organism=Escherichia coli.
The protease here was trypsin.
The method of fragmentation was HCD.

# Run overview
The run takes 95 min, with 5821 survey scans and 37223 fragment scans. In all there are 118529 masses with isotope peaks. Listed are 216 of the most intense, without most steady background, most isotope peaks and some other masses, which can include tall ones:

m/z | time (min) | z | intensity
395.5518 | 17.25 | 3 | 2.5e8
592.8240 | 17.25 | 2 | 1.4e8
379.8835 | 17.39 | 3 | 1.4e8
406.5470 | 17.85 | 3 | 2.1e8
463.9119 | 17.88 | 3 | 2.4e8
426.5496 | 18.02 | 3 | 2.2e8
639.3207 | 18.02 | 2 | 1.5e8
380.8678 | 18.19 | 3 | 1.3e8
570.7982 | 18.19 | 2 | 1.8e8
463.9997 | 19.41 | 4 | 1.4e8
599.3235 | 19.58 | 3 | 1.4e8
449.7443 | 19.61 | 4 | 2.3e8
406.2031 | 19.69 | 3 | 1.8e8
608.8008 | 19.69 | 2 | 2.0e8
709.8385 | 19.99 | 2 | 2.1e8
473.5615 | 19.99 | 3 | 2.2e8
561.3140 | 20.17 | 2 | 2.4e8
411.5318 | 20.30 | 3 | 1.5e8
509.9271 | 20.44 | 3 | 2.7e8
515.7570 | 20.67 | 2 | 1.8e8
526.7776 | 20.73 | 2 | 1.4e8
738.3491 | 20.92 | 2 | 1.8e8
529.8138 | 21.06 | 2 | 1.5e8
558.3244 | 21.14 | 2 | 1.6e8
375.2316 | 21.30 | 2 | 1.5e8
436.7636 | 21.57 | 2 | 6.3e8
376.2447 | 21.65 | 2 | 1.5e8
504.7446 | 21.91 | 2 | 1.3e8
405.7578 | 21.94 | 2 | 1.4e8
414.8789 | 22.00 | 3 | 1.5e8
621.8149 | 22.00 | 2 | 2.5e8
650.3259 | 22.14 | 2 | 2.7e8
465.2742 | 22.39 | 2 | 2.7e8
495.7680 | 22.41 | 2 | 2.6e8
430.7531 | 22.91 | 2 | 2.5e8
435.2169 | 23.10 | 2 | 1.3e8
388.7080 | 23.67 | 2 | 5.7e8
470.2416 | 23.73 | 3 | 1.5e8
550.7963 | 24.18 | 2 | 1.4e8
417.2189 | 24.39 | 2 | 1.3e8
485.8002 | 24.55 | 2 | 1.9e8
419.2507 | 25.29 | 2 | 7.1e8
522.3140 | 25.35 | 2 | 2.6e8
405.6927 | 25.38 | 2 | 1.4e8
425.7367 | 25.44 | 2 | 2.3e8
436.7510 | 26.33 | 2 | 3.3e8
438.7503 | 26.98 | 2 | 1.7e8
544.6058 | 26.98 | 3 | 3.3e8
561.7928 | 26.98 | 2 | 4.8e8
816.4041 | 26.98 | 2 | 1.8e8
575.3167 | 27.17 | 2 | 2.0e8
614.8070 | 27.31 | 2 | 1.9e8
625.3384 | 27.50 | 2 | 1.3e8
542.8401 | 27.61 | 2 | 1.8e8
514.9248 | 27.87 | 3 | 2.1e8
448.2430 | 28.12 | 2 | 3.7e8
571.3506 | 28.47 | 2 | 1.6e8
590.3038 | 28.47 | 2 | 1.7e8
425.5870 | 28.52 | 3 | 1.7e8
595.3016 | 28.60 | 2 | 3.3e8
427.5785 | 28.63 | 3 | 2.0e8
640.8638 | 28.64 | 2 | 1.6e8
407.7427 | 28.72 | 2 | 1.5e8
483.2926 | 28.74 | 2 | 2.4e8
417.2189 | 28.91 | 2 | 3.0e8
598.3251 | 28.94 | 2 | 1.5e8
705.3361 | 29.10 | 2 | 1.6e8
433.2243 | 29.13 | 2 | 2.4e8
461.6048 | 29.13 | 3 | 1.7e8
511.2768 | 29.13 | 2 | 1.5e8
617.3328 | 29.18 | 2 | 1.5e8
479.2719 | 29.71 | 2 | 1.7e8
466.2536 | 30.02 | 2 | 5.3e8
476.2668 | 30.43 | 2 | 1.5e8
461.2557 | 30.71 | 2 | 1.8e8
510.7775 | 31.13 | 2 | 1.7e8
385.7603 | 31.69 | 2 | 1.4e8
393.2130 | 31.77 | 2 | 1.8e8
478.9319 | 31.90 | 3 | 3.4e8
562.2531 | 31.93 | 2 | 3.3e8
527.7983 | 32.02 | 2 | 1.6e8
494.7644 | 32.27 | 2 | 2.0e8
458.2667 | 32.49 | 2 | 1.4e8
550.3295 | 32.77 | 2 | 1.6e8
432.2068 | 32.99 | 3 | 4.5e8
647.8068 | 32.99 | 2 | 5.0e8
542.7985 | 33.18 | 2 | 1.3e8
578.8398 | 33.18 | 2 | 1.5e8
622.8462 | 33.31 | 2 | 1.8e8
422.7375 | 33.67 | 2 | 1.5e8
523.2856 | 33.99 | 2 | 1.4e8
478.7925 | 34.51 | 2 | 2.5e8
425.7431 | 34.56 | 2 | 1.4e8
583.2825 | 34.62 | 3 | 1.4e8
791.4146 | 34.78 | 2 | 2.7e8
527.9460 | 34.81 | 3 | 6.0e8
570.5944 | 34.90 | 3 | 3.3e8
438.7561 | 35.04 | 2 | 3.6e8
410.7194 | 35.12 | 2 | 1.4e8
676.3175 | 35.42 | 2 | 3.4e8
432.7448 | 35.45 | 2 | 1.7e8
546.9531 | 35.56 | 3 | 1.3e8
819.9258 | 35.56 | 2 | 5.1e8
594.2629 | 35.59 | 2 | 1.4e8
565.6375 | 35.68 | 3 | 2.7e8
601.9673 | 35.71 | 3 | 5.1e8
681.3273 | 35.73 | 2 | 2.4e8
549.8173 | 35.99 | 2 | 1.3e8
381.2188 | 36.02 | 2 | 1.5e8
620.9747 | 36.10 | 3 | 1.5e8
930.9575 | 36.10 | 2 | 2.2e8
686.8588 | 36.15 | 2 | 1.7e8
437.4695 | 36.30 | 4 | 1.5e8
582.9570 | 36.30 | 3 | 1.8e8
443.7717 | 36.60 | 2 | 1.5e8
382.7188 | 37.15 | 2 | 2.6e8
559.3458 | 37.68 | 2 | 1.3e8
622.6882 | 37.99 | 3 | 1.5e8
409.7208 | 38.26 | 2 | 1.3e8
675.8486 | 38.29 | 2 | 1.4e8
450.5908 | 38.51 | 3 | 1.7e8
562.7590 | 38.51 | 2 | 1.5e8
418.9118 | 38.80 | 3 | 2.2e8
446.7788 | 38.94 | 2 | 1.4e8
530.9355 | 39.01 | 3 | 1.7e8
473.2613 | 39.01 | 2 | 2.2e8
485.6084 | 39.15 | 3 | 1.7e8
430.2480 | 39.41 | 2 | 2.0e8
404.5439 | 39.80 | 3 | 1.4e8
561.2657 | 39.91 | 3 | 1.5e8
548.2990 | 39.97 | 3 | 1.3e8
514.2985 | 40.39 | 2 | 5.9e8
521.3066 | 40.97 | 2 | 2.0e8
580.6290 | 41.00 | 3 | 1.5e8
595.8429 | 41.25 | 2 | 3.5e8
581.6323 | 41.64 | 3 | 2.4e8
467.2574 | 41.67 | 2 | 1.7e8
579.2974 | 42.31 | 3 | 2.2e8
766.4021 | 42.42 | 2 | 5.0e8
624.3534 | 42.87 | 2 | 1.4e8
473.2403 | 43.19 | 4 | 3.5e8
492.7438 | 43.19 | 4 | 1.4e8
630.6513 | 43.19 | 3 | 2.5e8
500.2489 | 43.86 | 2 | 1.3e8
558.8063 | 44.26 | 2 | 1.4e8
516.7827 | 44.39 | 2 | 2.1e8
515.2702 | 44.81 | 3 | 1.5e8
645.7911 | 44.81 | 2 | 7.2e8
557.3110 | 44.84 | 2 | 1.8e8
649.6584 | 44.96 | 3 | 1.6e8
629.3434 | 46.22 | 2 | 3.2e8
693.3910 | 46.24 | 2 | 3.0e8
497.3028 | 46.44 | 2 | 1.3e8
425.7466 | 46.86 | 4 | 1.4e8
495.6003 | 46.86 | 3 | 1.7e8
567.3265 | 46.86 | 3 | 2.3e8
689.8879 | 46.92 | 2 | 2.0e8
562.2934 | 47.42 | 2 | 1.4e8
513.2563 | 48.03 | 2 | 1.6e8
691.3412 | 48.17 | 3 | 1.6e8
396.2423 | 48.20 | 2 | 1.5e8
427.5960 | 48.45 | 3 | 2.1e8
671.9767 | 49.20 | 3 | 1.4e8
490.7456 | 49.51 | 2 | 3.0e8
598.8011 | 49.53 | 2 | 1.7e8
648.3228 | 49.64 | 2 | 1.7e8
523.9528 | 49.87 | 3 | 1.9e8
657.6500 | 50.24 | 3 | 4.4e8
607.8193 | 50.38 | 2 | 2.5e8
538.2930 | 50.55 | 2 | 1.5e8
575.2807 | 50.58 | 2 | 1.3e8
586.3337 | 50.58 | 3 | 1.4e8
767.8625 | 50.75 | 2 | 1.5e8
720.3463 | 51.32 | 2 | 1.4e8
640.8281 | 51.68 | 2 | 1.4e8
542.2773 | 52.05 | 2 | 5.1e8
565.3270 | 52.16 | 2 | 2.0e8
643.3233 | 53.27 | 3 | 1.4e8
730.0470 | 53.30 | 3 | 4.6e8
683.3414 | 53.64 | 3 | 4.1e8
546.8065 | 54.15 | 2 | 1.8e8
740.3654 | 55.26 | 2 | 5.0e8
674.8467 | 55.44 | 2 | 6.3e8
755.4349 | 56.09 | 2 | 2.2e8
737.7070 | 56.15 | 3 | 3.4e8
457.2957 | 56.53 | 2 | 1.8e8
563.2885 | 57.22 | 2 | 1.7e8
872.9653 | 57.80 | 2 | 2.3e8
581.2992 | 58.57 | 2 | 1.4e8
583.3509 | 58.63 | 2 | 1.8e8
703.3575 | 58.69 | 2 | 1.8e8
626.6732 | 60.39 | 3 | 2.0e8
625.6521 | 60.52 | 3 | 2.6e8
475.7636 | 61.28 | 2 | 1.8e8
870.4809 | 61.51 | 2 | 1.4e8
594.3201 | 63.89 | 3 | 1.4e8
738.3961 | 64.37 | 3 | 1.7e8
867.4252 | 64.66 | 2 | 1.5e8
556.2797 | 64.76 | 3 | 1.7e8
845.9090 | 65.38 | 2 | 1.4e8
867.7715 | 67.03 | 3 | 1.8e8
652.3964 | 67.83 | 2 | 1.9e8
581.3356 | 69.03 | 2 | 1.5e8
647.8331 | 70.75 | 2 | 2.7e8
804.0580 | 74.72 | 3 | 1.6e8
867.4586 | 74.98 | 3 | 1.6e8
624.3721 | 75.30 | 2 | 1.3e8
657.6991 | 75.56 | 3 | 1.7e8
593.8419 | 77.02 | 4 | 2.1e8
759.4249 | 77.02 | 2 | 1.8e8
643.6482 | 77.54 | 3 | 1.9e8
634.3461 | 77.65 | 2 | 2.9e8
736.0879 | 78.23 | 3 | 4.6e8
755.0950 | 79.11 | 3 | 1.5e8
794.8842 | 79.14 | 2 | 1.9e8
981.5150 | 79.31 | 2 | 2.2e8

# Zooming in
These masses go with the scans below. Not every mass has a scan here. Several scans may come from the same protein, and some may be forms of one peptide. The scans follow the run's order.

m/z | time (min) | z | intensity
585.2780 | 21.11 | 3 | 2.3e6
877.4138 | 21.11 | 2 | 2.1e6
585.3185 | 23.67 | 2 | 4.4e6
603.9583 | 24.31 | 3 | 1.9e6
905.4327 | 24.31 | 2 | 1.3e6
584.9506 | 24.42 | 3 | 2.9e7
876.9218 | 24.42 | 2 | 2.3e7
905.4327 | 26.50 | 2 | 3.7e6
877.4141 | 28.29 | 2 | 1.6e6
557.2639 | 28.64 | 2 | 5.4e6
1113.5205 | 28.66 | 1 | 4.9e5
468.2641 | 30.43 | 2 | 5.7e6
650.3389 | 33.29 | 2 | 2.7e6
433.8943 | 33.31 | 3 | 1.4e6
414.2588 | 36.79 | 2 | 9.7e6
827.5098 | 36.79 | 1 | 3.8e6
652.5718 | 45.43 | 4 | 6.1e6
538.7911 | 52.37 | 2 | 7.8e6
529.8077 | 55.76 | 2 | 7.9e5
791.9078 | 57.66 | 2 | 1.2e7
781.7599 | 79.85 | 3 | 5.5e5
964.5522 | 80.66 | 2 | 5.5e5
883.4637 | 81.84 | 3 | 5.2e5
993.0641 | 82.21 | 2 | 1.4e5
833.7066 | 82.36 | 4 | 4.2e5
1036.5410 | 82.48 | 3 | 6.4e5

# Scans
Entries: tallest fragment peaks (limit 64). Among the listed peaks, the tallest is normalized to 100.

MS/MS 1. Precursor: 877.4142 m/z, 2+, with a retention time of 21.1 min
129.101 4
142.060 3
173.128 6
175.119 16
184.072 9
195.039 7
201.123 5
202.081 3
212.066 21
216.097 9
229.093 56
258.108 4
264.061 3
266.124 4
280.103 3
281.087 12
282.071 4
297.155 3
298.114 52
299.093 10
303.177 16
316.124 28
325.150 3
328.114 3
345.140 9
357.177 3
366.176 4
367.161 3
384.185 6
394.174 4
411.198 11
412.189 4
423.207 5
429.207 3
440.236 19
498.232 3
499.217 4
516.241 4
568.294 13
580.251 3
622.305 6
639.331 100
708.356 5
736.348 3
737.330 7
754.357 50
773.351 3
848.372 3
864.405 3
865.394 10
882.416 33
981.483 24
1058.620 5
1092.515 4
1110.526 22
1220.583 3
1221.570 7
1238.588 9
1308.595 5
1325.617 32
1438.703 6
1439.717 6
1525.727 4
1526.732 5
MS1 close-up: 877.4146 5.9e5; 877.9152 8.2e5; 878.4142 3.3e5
Peak identities: 175.119 y1, 303.177 y2, 440.236 y3, 568.294 y4, 639.331 y5, 754.357 y6, 882.416 y7, 981.483 y8, 1110.526 y9, 1238.588 y10, 1325.617 y11, 1438.703 y12, 1525.727 y13, 229.093 b2, 316.124 b3, 429.207 b4, 516.241 b5, 423.207 y3-NH3, 622.305 y5-NH3, 737.330 y6-NH3, 865.394 y7-NH3, 1092.515 y9-H2O, 1220.583 y10-H2O, 1308.595 y11-NH3, 212.066 b2-NH3, 298.114 b3-H2O, 411.198 b4-H2O, 498.232 b5-H2O, 499.217 b5-NH3, 173.128 SL-CO internal, 184.072 NS-H2O internal, 201.123 SL internal, 202.081 NS internal, 216.097 SQ internal, 258.108 QE internal, 266.124 QH internal, 345.140 SQE internal, 357.177 QEV internal, 1439.717 y12 isotope, 1526.732 y13 isotope
Best match: NNSLSQEVQN(deam)AQHQR (confidence 99%)

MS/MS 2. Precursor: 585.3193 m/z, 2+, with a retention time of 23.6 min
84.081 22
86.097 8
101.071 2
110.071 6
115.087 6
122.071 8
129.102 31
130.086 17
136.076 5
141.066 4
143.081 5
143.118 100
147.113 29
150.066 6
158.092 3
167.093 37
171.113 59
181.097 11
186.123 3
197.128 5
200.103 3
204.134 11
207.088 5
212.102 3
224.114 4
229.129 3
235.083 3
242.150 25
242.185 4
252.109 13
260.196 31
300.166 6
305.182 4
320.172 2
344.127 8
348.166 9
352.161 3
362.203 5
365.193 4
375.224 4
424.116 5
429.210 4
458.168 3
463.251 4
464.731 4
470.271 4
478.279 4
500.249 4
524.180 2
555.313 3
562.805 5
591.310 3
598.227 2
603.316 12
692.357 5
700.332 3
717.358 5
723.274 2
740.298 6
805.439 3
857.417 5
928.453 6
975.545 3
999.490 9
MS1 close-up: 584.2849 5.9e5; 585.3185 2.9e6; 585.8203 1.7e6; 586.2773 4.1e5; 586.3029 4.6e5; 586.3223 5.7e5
Peak identities: 147.113 y1, 204.134 y2, 305.182 y3, 362.203 y4, 463.251 y5, 591.310 y7, 692.357 y8, 805.439 y9, 975.545 y11, 252.109 b2, 365.193 b3, 478.279 b4, 129.102 y1-H2O, 130.086 y1-NH3, 186.123 y2-H2O, 167.093 a1, 224.114 a2, 84.081 K-NH3 immonium, 86.097 L/I immonium, 110.071 H immonium
Best match: (cam)-HGLITGATGTGK (confidence 80%); else H(cam)GLITGATGTGK (confidence 10%)
The peaks do not settle the modification site.

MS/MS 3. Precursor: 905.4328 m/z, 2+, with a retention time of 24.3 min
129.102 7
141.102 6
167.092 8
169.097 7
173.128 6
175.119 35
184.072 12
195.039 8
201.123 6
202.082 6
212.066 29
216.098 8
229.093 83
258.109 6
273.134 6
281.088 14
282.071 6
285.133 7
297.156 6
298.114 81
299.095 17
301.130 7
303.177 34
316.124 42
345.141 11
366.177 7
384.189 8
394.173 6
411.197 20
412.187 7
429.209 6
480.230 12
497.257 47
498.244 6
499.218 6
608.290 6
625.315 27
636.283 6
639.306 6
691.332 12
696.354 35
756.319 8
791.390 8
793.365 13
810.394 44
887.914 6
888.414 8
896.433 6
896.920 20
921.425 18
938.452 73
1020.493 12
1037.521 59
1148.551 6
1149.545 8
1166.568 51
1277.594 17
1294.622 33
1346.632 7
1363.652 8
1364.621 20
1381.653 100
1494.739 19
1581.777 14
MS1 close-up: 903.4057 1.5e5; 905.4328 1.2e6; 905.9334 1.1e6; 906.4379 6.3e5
Relative to scan 1, the neutral mass is about 56.04 Da heavier. Shared peaks include that scan's b2, b3, b4, y1 and y2. Moved by the same mass: that scan's y6 to 810.394, y7 to 938.452, y8 to 1037.521, y9 to 1166.568, y10 to 1294.622.
Peak identities: 175.119 y1, 303.177 y2, 497.257 y3, 625.315 y4, 696.354 y5, 810.394 y6, 938.452 y7, 1037.521 y8, 1166.568 y9, 1294.622 y10, 1381.653 y11, 691.332 y11++, 1494.739 y12, 1581.777 y13, 791.390 y13++, 229.093 b2, 316.124 b3, 429.209 b4, 480.230 y3-NH3, 608.290 y4-NH3, 793.365 y6-NH3, 921.425 y7-NH3, 1020.493 y8-NH3, 1148.551 y9-H2O, 1149.545 y9-NH3, 1277.594 y10-NH3, 639.306 y10-NH3++, 1363.652 y11-H2O, 1364.621 y11-NH3, 212.066 b2-NH3, 298.114 b3-H2O, 299.095 b3-NH3, 411.197 b4-H2O, 499.218 b5-NH3, 756.319 b7-NH3, 896.433 parent-H2O++, 896.920 parent-NH3++, 173.128 SL-CO internal, 184.072 NS-H2O internal, 201.123 SL internal, 202.082 NS internal, 216.098 SQ internal, 258.109 QE internal, 345.141 SQE internal
Best match: NNSLSQEVQNAQH(cam)QR (confidence 90%)

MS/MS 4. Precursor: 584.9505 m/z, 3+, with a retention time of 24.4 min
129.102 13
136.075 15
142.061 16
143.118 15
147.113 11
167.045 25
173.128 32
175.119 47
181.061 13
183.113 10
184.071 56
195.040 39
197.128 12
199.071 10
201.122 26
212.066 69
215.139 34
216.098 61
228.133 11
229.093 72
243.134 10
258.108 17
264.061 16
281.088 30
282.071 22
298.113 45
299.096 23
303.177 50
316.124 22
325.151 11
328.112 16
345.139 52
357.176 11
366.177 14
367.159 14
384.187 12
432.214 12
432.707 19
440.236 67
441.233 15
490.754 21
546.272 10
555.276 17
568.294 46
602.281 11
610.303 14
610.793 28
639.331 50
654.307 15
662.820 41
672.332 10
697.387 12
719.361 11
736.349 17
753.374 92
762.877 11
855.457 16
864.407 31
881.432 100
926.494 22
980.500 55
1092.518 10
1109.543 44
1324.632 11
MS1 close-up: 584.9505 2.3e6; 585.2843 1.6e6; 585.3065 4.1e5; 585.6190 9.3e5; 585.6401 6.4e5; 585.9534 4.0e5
Against scan 3, the neutral mass is about 57.02 Da lighter. The peaks in common include that scan's b2, b3, y1 and y2. Moved by the same mass: that scan's y3 to 440.236, y4 to 568.294, y5 to 639.331, y6 to 753.374, y7 to 881.432.
Peak identities: 175.119 y1, 303.177 y2, 440.236 y3, 568.294 y4, 639.331 y5, 753.374 y6, 881.432 y7, 980.500 y8, 490.754 y8++, 1109.543 y9, 555.276 y9++, 1324.632 y11, 662.820 y11++, 719.361 y12++, 762.877 y13++, 229.093 b2, 316.124 b3, 736.349 y6-NH3, 864.407 y7-NH3, 432.707 y7-NH3++, 1092.518 y9-NH3, 546.272 y9-H2O++, 610.303 y10-H2O++, 610.793 y10-NH3++, 654.307 y11-NH3++, 212.066 b2-NH3, 298.113 b3-H2O, 299.096 b3-NH3, 173.128 SL-CO internal, 183.113 SL-H2O internal, 201.122 SL internal, 216.098 SQ internal, 228.133 VQ internal, 258.108 QE internal, 345.139 SQE internal, 357.176 QEV internal
Best match: NNSLSQEVQNAQHQR (confidence 99%)

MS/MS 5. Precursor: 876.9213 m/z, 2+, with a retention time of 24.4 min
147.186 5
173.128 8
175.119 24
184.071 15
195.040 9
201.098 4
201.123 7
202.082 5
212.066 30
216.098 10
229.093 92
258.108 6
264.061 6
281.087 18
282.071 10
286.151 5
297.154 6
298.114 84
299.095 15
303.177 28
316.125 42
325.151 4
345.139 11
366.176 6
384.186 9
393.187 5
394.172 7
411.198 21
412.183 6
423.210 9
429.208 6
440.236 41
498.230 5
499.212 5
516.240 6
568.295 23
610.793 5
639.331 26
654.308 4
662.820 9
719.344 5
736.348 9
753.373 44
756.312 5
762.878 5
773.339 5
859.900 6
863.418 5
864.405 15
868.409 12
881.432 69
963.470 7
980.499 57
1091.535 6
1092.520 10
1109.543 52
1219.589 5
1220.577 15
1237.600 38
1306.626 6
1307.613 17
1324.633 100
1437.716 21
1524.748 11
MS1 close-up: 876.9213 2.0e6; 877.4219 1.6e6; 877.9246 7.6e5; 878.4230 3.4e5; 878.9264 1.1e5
Same neutral mass as scan 4, at another charge and at about the same time. Shared peaks include that scan's y5, y6, y7, y8, y9, y11, y11++ and y13++.
Peak identities: 175.119 y1, 303.177 y2, 440.236 y3, 568.295 y4, 639.331 y5, 753.373 y6, 881.432 y7, 980.499 y8, 1109.543 y9, 1237.600 y10, 1324.633 y11, 662.820 y11++, 1437.716 y12, 1524.748 y13, 762.878 y13++, 229.093 b2, 316.125 b3, 429.208 b4, 516.240 b5, 773.339 b7, 286.151 y2-NH3, 423.210 y3-NH3, 736.348 y6-NH3, 864.405 y7-NH3, 963.470 y8-NH3, 1091.535 y9-H2O, 1092.520 y9-NH3, 1219.589 y10-H2O, 1220.577 y10-NH3, 610.793 y10-NH3++, 1306.626 y11-H2O, 1307.613 y11-NH3, 654.308 y11-NH3++, 212.066 b2-NH3, 298.114 b3-H2O, 299.095 b3-NH3, 411.198 b4-H2O, 412.183 b4-NH3, 498.230 b5-H2O, 499.212 b5-NH3, 756.312 b7-NH3, 201.098 a2, 868.409 parent-NH3++, 173.128 SL-CO internal, 184.071 NS-H2O internal, 201.123 SL internal, 202.082 NS internal, 216.098 SQ internal, 258.108 QE internal, 345.139 SQE internal
Best match: NNSLSQEVQNAQHQR (confidence 99%)

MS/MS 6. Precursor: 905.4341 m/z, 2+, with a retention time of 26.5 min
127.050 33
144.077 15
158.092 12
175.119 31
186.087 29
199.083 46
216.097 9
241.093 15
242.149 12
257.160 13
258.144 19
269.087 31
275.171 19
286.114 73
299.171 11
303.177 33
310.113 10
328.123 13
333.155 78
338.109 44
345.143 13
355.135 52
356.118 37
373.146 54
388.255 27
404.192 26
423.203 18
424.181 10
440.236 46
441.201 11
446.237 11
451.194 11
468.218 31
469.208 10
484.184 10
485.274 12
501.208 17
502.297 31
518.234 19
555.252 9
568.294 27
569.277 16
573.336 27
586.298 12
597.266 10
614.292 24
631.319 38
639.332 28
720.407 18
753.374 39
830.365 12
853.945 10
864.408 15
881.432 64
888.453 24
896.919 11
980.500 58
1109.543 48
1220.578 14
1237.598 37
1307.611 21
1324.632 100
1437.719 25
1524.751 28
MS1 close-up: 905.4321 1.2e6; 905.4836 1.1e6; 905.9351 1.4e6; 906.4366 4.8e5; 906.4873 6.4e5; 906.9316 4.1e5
Compared with scan 4, this peptide measures about 57.02 Da heavier. The peaks in common include that scan's y3, y4, y5, y6, y7, y8, y9 and y11. Shifted by that mass: that scan's b2 to 286.114, b3 to 373.146.
Peak identities: 175.119 y1, 303.177 y2, 440.236 y3, 568.294 y4, 639.332 y5, 753.374 y6, 881.432 y7, 980.500 y8, 1109.543 y9, 1237.598 y10, 1324.632 y11, 1437.719 y12, 1524.751 y13, 286.114 b2, 373.146 b3, 830.365 b7, 158.092 y1-NH3, 864.408 y7-NH3, 1220.578 y10-NH3, 1307.611 y11-NH3, 269.087 b2-NH3, 355.135 b3-H2O, 356.118 b3-NH3, 468.218 b4-H2O, 469.208 b4-NH3, 555.252 b5-H2O, 144.077 a1, 896.919 parent-NH3++, 186.087 NA internal, 216.097 SQ internal, 345.143 SQE internal
Best match: (cam)-NNSLSQEVQNAQHQR (confidence 65%)

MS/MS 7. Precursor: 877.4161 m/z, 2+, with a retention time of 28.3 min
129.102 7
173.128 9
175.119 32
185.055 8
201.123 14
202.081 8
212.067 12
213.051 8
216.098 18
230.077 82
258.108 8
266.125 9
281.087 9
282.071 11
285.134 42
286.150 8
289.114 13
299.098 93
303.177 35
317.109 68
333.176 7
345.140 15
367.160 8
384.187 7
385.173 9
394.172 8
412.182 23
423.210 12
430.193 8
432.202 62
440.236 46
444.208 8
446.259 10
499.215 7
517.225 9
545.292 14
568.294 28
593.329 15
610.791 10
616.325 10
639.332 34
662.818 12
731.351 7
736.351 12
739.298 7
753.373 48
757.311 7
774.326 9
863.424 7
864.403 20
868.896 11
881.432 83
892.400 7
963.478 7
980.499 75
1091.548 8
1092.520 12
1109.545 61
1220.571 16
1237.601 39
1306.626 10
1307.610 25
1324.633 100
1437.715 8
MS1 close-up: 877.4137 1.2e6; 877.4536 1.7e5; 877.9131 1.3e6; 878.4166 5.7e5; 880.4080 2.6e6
Same precursor as scan 1, but 7 min later. A modification may sit on another residue here, which would move the fragments between the two sites. Shared peaks include scan 1's y1, y2, y3, y4 and y5.
Peak identities: 175.119 y1, 303.177 y2, 440.236 y3, 568.294 y4, 639.332 y5, 753.373 y6, 881.432 y7, 980.499 y8, 1109.545 y9, 1237.601 y10, 1324.633 y11, 662.818 y11++, 1437.715 y12, 230.077 b2, 317.109 b3, 430.193 b4, 517.225 b5, 774.326 b7, 286.150 y2-NH3, 423.210 y3-NH3, 736.351 y6-NH3, 864.403 y7-NH3, 963.478 y8-NH3, 1092.520 y9-NH3, 1220.571 y10-NH3, 610.791 y10-NH3++, 1306.626 y11-H2O, 1307.610 y11-NH3, 212.067 b2-H2O, 213.051 b2-NH3, 299.098 b3-H2O, 412.182 b4-H2O, 499.215 b5-H2O, 202.081 a2, 289.114 a3, 868.896 parent-NH3++, 173.128 SL-CO internal, 201.123 SL internal, 216.098 SQ internal, 258.108 QE internal, 266.125 QH internal, 345.140 SQE internal, 444.208 SQEV internal
Best match: N(deam)NSLSQEVQNAQHQR (confidence 60%); else NN(deam)SLSQEVQNAQHQR (confidence 40%)
The peaks do not settle the modification site.

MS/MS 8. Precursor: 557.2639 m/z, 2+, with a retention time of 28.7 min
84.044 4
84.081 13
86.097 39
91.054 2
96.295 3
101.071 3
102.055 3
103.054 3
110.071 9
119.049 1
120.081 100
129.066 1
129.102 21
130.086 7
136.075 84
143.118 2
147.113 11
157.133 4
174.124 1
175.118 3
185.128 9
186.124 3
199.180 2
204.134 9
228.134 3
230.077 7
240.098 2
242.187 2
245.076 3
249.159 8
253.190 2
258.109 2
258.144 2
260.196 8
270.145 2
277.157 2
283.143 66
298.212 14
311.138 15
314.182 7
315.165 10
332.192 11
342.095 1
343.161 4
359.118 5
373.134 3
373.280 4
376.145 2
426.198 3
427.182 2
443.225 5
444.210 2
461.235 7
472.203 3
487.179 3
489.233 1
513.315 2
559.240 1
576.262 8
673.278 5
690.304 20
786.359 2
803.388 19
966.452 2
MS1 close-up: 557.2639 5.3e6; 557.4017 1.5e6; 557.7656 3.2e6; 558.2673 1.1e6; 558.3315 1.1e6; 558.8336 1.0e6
Peak identities: 147.113 y1, 204.134 y2, 332.192 y3, 461.235 y4, 576.262 y5, 690.304 y6, 803.388 y7, 966.452 y8, 311.138 b2, 129.102 y1-H2O, 130.086 y1-NH3, 186.124 y2-H2O, 314.182 y3-H2O, 315.165 y3-NH3, 443.225 y4-H2O, 444.210 y4-NH3, 559.240 y5-NH3, 673.278 y6-NH3, 786.359 y7-NH3, 283.143 a2, 228.134 IN internal, 230.077 ND internal, 240.098 EQ-H2O internal, 245.076 DE internal, 258.109 EQ internal, 343.161 IND internal, 359.118 NDE internal, 373.134 DEQ internal, 472.203 INDE internal, 487.179 NDEQ internal, 84.044 E-H2O immonium, 84.081 K-NH3 immonium, 86.097 L/I immonium, 101.071 Q immonium, 102.055 E immonium, 120.081 F immonium, 136.075 Y immonium
Best match: FYINDEQGK (confidence 99%)

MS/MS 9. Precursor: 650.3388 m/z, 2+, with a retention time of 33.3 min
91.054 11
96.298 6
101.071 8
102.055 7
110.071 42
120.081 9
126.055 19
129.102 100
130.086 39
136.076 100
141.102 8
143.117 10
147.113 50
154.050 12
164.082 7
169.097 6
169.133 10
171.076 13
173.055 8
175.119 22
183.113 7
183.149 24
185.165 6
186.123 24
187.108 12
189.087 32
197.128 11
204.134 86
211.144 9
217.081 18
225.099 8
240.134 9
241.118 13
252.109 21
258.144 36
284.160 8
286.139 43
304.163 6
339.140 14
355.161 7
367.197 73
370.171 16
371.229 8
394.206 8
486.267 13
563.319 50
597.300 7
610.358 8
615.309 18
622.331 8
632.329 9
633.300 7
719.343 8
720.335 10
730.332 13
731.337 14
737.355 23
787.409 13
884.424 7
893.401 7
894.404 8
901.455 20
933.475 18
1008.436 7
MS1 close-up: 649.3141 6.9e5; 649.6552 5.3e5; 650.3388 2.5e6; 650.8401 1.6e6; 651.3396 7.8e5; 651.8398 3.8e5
Peak identities: 147.113 y1, 204.134 y2, 367.197 y3, 563.319 y5, 787.409 y7, 394.206 y7++, 901.455 y8, 173.055 b2, 286.139 b3, 737.355 b7, 933.475 b9, 129.102 y1-H2O, 130.086 y1-NH3, 186.123 y2-H2O, 187.108 y2-NH3, 884.424 y8-NH3, 633.300 b6-NH3, 719.343 b7-H2O, 720.335 b7-NH3, 258.144 a3, 169.133 PV-CO internal, 197.128 PV internal, 225.099 HS internal, 252.109 NH internal, 284.160 SPV internal, 339.140 NHS internal, 110.071 H immonium, 136.076 Y immonium
Best match: N(deam)GLINHSPVYGK (confidence 98%)

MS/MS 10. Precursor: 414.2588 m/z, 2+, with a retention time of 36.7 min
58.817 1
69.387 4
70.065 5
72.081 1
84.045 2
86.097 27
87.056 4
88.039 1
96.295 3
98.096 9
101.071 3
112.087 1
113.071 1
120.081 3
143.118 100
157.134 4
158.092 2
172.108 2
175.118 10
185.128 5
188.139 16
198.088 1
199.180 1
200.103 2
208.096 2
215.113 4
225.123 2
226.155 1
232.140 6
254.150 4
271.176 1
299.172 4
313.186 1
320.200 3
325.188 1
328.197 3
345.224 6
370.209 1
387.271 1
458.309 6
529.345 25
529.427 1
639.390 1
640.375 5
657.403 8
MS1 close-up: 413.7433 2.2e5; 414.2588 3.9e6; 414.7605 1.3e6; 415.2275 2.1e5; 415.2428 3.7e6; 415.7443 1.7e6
Peak identities: 175.118 y1, 232.140 y2, 345.224 y3, 458.309 y4, 529.345 y5, 657.403 y6, 299.172 b2, 370.209 b3, 158.092 y1-NH3, 215.113 y2-NH3, 328.197 y3-NH3, 640.375 y6-NH3, 143.118 a1, 271.176 a2, 157.134 AL-CO internal, 172.108 QA-CO internal, 185.128 AL internal, 200.103 QA internal, 313.186 QAL internal, 84.045 Q-NH3 immonium, 86.097 L/I immonium, 101.071 Q immonium, 112.087 R-NH3 immonium
Best match: (cam)-LQALLGR (confidence 90%)

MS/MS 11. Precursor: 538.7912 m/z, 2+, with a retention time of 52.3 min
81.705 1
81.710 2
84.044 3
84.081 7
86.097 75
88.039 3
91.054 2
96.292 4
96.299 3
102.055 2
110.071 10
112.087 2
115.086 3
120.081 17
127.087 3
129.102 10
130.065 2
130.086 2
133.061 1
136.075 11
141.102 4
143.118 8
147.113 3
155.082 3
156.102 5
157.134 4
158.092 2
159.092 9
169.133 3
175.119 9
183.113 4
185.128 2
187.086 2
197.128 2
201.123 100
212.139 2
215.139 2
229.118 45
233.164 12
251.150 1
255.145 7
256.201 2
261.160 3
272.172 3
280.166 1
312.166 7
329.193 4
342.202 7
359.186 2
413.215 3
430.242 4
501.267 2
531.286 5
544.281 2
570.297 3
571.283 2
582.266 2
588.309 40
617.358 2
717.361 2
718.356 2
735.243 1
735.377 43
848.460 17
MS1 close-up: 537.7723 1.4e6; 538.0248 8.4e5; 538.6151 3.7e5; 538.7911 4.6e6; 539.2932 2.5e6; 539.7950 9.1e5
Peak identities: 175.119 y1, 272.172 y2, 329.193 y3, 430.242 y4, 531.286 y5, 588.309 y6, 735.377 y7, 848.460 y8, 229.118 b2, 342.202 b3, 158.092 y1-NH3, 255.145 y2-NH3, 312.166 y3-NH3, 413.215 y4-NH3, 570.297 y6-H2O, 571.283 y6-NH3, 717.361 y7-H2O, 718.356 y7-NH3, 359.186 y7-H2O++, 88.039 a1, 201.123 a2, 127.087 GP-CO internal, 155.082 GP internal, 233.164 LF-CO internal, 261.160 LF internal, 86.097 L/I immonium, 112.087 R-NH3 immonium, 120.081 F immonium
Best match: DILFGTTGPR (confidence 99%)

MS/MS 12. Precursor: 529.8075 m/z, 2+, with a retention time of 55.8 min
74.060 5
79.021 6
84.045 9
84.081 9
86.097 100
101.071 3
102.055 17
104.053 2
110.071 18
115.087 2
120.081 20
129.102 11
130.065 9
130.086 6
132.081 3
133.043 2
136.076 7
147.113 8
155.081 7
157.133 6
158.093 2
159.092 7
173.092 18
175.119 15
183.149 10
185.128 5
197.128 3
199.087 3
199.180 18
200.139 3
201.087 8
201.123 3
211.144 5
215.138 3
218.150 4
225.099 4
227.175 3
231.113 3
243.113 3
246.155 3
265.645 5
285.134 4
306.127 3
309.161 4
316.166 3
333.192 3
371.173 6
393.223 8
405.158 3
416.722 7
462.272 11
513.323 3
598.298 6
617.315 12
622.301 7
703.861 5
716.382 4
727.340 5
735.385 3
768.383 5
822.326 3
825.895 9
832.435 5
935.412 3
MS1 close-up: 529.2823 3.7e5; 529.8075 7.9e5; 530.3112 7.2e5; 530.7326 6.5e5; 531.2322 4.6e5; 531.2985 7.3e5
Peak identities: 147.113 y1, 218.150 y2, 462.272 y4, 622.301 y5, 735.385 y6, 832.435 y7, 416.722 y7++, 227.175 b2, 129.102 y1-H2O, 130.086 y1-NH3, 200.139 y2-H2O, 201.123 y2-NH3, 199.180 a2, 316.166 PFA internal, 371.173 PLC(cam) internal, 405.158 C(cam)PF internal, 84.081 K-NH3 immonium, 86.097 L/I immonium, 120.081 F immonium, 133.043 C(cam) immonium
Best match: IIPLC(cam)PFAK (confidence 99%)

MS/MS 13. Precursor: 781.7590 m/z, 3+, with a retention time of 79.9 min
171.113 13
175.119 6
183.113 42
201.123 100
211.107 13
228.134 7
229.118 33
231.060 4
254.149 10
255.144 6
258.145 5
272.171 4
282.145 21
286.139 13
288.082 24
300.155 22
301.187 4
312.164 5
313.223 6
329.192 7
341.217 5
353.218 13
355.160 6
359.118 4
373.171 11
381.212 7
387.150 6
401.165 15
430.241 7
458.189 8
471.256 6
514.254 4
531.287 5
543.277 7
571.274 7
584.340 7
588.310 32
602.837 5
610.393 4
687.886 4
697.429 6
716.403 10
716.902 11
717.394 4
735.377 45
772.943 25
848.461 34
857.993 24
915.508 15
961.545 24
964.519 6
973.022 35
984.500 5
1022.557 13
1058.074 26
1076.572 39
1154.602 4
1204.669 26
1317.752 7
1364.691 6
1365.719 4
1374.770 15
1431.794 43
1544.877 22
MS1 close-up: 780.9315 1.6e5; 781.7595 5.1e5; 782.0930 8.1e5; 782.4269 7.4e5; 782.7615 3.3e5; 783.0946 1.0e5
Against scan 11, this peptide measures about 1266.69 Da heavier. Shared peaks include that scan's y1, y2, y3, y4, y5, y6, y7 and y8.
Peak identities: 175.119 y1, 272.171 y2, 329.192 y3, 430.241 y4, 531.287 y5, 588.310 y6, 735.377 y7, 848.461 y8, 961.545 y9, 1076.572 y10, 1204.669 y11, 602.837 y11++, 1317.752 y12, 1374.770 y13, 687.886 y13++, 1431.794 y14, 716.403 y14++, 1544.877 y15, 772.943 y15++, 857.993 y17++, 915.508 y18++, 973.022 y19++, 1022.557 y20++, 1058.074 y21++, 229.118 b2, 300.155 b3, 514.254 b5, 255.144 y2-NH3, 312.164 y3-NH3, 211.107 b2-H2O, 282.145 b3-H2O, 381.212 b4-H2O, 201.123 a2, 171.113 VA internal, 228.134 LGG internal, 231.060 DD internal, 286.139 AVD internal, 288.082 DDG internal, 341.217 GILG internal, 387.150 VDDG internal, 401.165 AVDD internal, 716.902 y14++ isotope
Best match: EVAVDDGILGGLKDILFGTTGPR (confidence 99%)

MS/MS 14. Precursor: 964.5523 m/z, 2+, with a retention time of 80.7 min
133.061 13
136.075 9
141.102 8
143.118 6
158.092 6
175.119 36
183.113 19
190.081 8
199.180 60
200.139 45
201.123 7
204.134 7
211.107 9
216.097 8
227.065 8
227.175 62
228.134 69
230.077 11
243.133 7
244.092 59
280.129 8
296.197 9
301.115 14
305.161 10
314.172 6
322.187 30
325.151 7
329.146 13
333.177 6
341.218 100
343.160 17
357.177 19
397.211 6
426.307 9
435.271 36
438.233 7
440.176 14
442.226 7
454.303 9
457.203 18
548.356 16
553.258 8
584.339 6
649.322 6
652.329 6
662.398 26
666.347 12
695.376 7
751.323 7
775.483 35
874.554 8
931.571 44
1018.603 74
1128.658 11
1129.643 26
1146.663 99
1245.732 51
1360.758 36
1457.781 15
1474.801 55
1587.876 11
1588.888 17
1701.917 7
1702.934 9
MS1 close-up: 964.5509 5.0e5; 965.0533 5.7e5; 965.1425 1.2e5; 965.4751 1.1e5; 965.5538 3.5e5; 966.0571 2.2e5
Peak identities: 175.119 y1, 322.187 y2, 435.271 y3, 548.356 y4, 662.398 y5, 775.483 y6, 874.554 y7, 931.571 y8, 1018.603 y9, 1146.663 y10, 1245.732 y11, 1360.758 y12, 1474.801 y13, 1587.876 y14, 1701.917 y15, 227.175 b2, 341.218 b3, 454.303 b4, 158.092 y1-NH3, 305.161 y2-NH3, 1128.658 y10-H2O, 1129.643 y10-NH3, 1457.781 y13-NH3, 666.347 b6-NH3, 199.180 a2, 426.307 a4, 200.139 LN-CO internal, 216.097 QS internal, 228.134 LN internal, 230.077 ND internal, 329.146 NDV internal, 343.160 LND internal, 442.226 LNDV internal, 457.203 NLND internal, 1588.888 y14 isotope, 1702.934 y15 isotope
Best match: LLNLNDVQSGVLNIIFR (confidence 99%)

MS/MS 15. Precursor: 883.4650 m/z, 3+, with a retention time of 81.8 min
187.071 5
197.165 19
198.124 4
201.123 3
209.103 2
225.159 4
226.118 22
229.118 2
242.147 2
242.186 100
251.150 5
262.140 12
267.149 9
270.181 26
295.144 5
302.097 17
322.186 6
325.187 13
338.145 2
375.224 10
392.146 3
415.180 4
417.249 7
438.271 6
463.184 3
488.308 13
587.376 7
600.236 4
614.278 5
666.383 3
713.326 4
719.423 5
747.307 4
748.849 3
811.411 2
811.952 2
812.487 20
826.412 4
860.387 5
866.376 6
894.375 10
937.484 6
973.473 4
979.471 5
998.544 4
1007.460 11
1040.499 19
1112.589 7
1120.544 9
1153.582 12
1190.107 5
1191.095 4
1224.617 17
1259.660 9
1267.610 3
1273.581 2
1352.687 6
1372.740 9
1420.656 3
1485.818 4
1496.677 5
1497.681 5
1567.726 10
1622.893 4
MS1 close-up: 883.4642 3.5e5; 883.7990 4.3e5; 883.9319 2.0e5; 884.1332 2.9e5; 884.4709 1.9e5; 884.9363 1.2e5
Peak identities: 262.140 y2, 375.224 y3, 488.308 y4, 587.376 y5, 812.487 y7, 998.544 y9, 1112.589 y10, 1259.660 y11, 1372.740 y12, 1485.818 y13, 1622.893 y14, 811.952 y14++, 1190.107 y20++, 270.181 b2, 417.249 b3, 826.412 b6, 242.186 a2, 187.071 DA internal, 198.124 PQ-CO internal, 201.123 LD-CO internal, 209.103 AH internal, 226.118 PQ internal, 229.118 LD internal, 251.150 HL internal, 267.149 FF-CO internal, 295.144 FF internal, 322.186 AHL internal, 325.187 PQV internal, 338.145 EAH internal, 392.146 FDE internal, 438.271 PQVL internal, 463.184 FDEA internal, 666.383 PQVLLD internal
Best match: (cam)-LVFFFDEAHLLFNDAPQVLLDK (confidence 70%)

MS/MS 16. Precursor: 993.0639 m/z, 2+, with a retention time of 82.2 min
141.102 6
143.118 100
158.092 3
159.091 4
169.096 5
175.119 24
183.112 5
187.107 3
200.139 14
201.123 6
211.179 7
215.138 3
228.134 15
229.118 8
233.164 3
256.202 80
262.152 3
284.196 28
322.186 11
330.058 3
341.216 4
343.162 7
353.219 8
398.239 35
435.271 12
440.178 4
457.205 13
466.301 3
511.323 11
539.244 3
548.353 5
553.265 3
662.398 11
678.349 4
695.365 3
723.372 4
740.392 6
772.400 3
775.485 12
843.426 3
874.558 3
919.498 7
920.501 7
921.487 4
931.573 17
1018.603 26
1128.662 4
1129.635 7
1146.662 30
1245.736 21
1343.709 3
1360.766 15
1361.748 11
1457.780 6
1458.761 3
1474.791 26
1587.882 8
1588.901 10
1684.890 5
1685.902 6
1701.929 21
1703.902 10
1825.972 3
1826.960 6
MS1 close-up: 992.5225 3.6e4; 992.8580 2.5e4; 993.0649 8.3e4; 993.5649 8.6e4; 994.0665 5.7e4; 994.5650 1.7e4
Relative to scan 14, this peptide measures about 57.02 Da heavier. The peaks in common include scan 14's y8, y9, y10, y11, y12, y13, y14 and y15. Shifted by that mass: that scan's b2 to 284.196, b3 to 398.239, b4 to 511.323.
Peak identities: 175.119 y1, 322.186 y2, 435.271 y3, 548.353 y4, 662.398 y5, 775.485 y6, 874.558 y7, 931.573 y8, 1018.603 y9, 1146.662 y10, 1245.736 y11, 1360.766 y12, 1474.791 y13, 1587.882 y14, 1701.929 y15, 284.196 b2, 398.239 b3, 511.323 b4, 740.392 b6, 158.092 y1-NH3, 1128.662 y10-H2O, 1129.635 y10-NH3, 1457.780 y13-NH3, 1684.890 y15-NH3, 723.372 b6-NH3, 143.118 a1, 256.202 a2, 200.139 LN-CO internal, 228.134 LN internal, 341.216 LNL internal, 343.162 LND internal, 457.205 NLND internal, 1685.902 y15-NH3 isotope
Best match: (cam)-LLNLNDVQSGVLNIIFR (confidence 60%)

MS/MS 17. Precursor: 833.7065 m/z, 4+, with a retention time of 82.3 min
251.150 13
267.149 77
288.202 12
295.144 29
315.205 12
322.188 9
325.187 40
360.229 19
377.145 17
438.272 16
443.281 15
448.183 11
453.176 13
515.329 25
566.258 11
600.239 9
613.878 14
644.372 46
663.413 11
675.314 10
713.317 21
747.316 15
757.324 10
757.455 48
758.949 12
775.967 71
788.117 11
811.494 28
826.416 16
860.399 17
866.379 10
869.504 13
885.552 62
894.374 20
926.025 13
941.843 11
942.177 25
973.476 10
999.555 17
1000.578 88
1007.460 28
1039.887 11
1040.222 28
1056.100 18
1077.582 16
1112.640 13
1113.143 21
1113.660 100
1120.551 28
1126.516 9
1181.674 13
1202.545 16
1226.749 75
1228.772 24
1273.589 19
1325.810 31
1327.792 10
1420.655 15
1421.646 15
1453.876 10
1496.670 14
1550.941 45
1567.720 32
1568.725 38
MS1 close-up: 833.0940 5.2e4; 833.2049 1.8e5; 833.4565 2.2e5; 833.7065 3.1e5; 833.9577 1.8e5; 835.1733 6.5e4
Peak identities: 288.202 y2, 515.329 y4, 644.372 y5, 757.455 y6, 885.552 y7, 443.281 y7++, 1000.578 y8, 1113.660 y9, 1226.749 y10, 613.878 y10++, 1325.810 y11, 663.413 y11++, 1453.876 y12, 1550.941 y13, 775.967 y13++, 811.494 y14++, 926.025 y16++, 999.555 y17++, 1056.100 y18++, 1112.640 y19++, 941.843 y24+++, 1039.887 y26+++, 360.229 b3, 251.150 HL internal, 267.149 FF-CO internal, 295.144 FF internal, 322.188 AHL internal, 325.187 PQV internal, 377.145 FND internal, 438.272 PQVL internal, 448.183 FNDA internal, 453.176 DEAH internal, 942.177 y24+++ isotope, 1040.222 y26+++ isotope, 1113.143 y19++ isotope
Best match: LVFFFDEAHLLFNDAPQVLLDKIEQVIR with an M+2 precursor (confidence 99%)

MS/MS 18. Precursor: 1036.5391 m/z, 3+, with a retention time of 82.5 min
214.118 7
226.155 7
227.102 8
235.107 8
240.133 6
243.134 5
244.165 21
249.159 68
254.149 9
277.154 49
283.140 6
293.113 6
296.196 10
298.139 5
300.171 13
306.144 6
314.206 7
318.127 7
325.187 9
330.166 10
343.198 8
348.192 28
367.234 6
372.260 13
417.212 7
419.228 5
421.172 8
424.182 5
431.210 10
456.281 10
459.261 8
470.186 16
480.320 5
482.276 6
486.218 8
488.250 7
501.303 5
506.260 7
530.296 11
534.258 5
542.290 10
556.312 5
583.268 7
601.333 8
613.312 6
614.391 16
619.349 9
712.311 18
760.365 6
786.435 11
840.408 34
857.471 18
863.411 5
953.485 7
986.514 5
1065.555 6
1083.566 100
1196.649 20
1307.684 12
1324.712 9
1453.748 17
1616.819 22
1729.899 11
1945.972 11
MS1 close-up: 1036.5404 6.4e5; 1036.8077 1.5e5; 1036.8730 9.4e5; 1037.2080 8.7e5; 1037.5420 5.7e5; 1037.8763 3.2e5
Peak identities: 244.165 y2, 372.260 y3, 501.303 y4, 614.391 y5, 786.435 y7, 857.471 y8, 986.514 y9, 1083.566 y10, 542.290 y10++, 1196.649 y11, 1324.712 y12, 1453.748 y13, 1616.819 y14, 1729.899 y15, 1945.972 y17, 277.154 b2, 348.192 b3, 419.228 b4, 506.260 b5, 619.349 b6, 226.155 y2-H2O, 1065.555 y10-H2O, 1307.684 y12-NH3, 488.250 b5-H2O, 601.333 b6-H2O, 249.159 a2, 227.102 PE internal, 235.107 YA internal, 243.134 EL internal, 293.113 YE internal, 296.196 SLL-H2O internal, 298.139 PEA internal, 300.171 LW internal, 306.144 YAA internal, 314.206 SLL internal, 318.127 WM internal, 330.166 LSE internal, 343.198 AASL internal, 421.172 YEQ internal, 431.210 LWM internal, 470.186 PEAGD internal, 534.258 LYEQ internal, 583.268 PEAGDL internal
Best match: LYAASLLWMLSELYEQLPEAGDLEKPK (confidence 99%)

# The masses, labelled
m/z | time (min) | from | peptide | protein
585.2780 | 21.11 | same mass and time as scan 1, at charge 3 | NNSLSQEVQN(deam)AQHQR | zapB
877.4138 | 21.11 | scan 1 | NNSLSQEVQN(deam)AQHQR | zapB
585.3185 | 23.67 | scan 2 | (cam)-HGLITGATGTGK (site uncertain) | yjgR
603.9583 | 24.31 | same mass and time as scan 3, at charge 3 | NNSLSQEVQNAQH(cam)QR | zapB
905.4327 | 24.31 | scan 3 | NNSLSQEVQNAQH(cam)QR | zapB
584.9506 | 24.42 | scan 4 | NNSLSQEVQNAQHQR | zapB
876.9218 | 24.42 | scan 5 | NNSLSQEVQNAQHQR | zapB
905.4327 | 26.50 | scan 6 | (cam)-NNSLSQEVQNAQHQR (uncertain) | zapB, if the peptide is right
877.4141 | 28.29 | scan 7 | N(deam)NSLSQEVQNAQHQR (site uncertain) | zapB
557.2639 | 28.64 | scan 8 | FYINDEQGK | N-acetyltransferase (Q8XDT1)
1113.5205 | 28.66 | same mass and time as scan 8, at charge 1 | FYINDEQGK | N-acetyltransferase (Q8XDT1)
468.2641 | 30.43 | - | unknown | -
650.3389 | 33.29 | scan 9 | N(deam)GLINHSPVYGK | yjgR
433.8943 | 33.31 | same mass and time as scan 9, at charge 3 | N(deam)GLINHSPVYGK | yjgR
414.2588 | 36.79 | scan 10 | (cam)-LQALLGR | zapB
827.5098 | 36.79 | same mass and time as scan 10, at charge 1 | (cam)-LQALLGR | zapB
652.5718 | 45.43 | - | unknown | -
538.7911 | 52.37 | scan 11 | DILFGTTGPR | yjgR
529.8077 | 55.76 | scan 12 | IIPLC(cam)PFAK | N-acetyltransferase (Q8XDT1)
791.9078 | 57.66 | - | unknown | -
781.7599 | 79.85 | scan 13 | EVAVDDGILGGLKDILFGTTGPR | yjgR
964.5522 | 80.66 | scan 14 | LLNLNDVQSGVLNIIFR | yjgR
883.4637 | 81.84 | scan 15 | (cam)-LVFFFDEAHLLFNDAPQVLLDK (uncertain) | yjgR, if the peptide is right
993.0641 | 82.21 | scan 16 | (cam)-LLNLNDVQSGVLNIIFR (uncertain) | yjgR, if the peptide is right
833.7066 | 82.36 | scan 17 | LVFFFDEAHLLFNDAPQVLLDKIEQVIR with an M+2 precursor | yjgR
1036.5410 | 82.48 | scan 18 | LYAASLLWMLSELYEQLPEAGDLEKPK | yjgR

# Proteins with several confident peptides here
- Scans 1, 3, 4, 5, 7 and 10: 2 peptides of Cell division protein ZapB (zapB, P0AF38). These scans cover residues 36-50 and 71-77 of its 81 residues. Scan 6 may belong here too.
- Scans 2, 9, 11, 13, 14, 17 and 18: 7 peptides of Uncharacterized protein YjgR (yjgR, P39342). These scans cover residues 25-36, 123-139, 234-288, 396-407 and 441-463 of its 500 residues. Scans 15 and 16 may belong here too.
- Scans 8 and 12: 2 peptides of N-acetyltransferase (ECs_5109, Q8XDT1). These scans cover residues 10-18 and 68-76 of its 90 residues.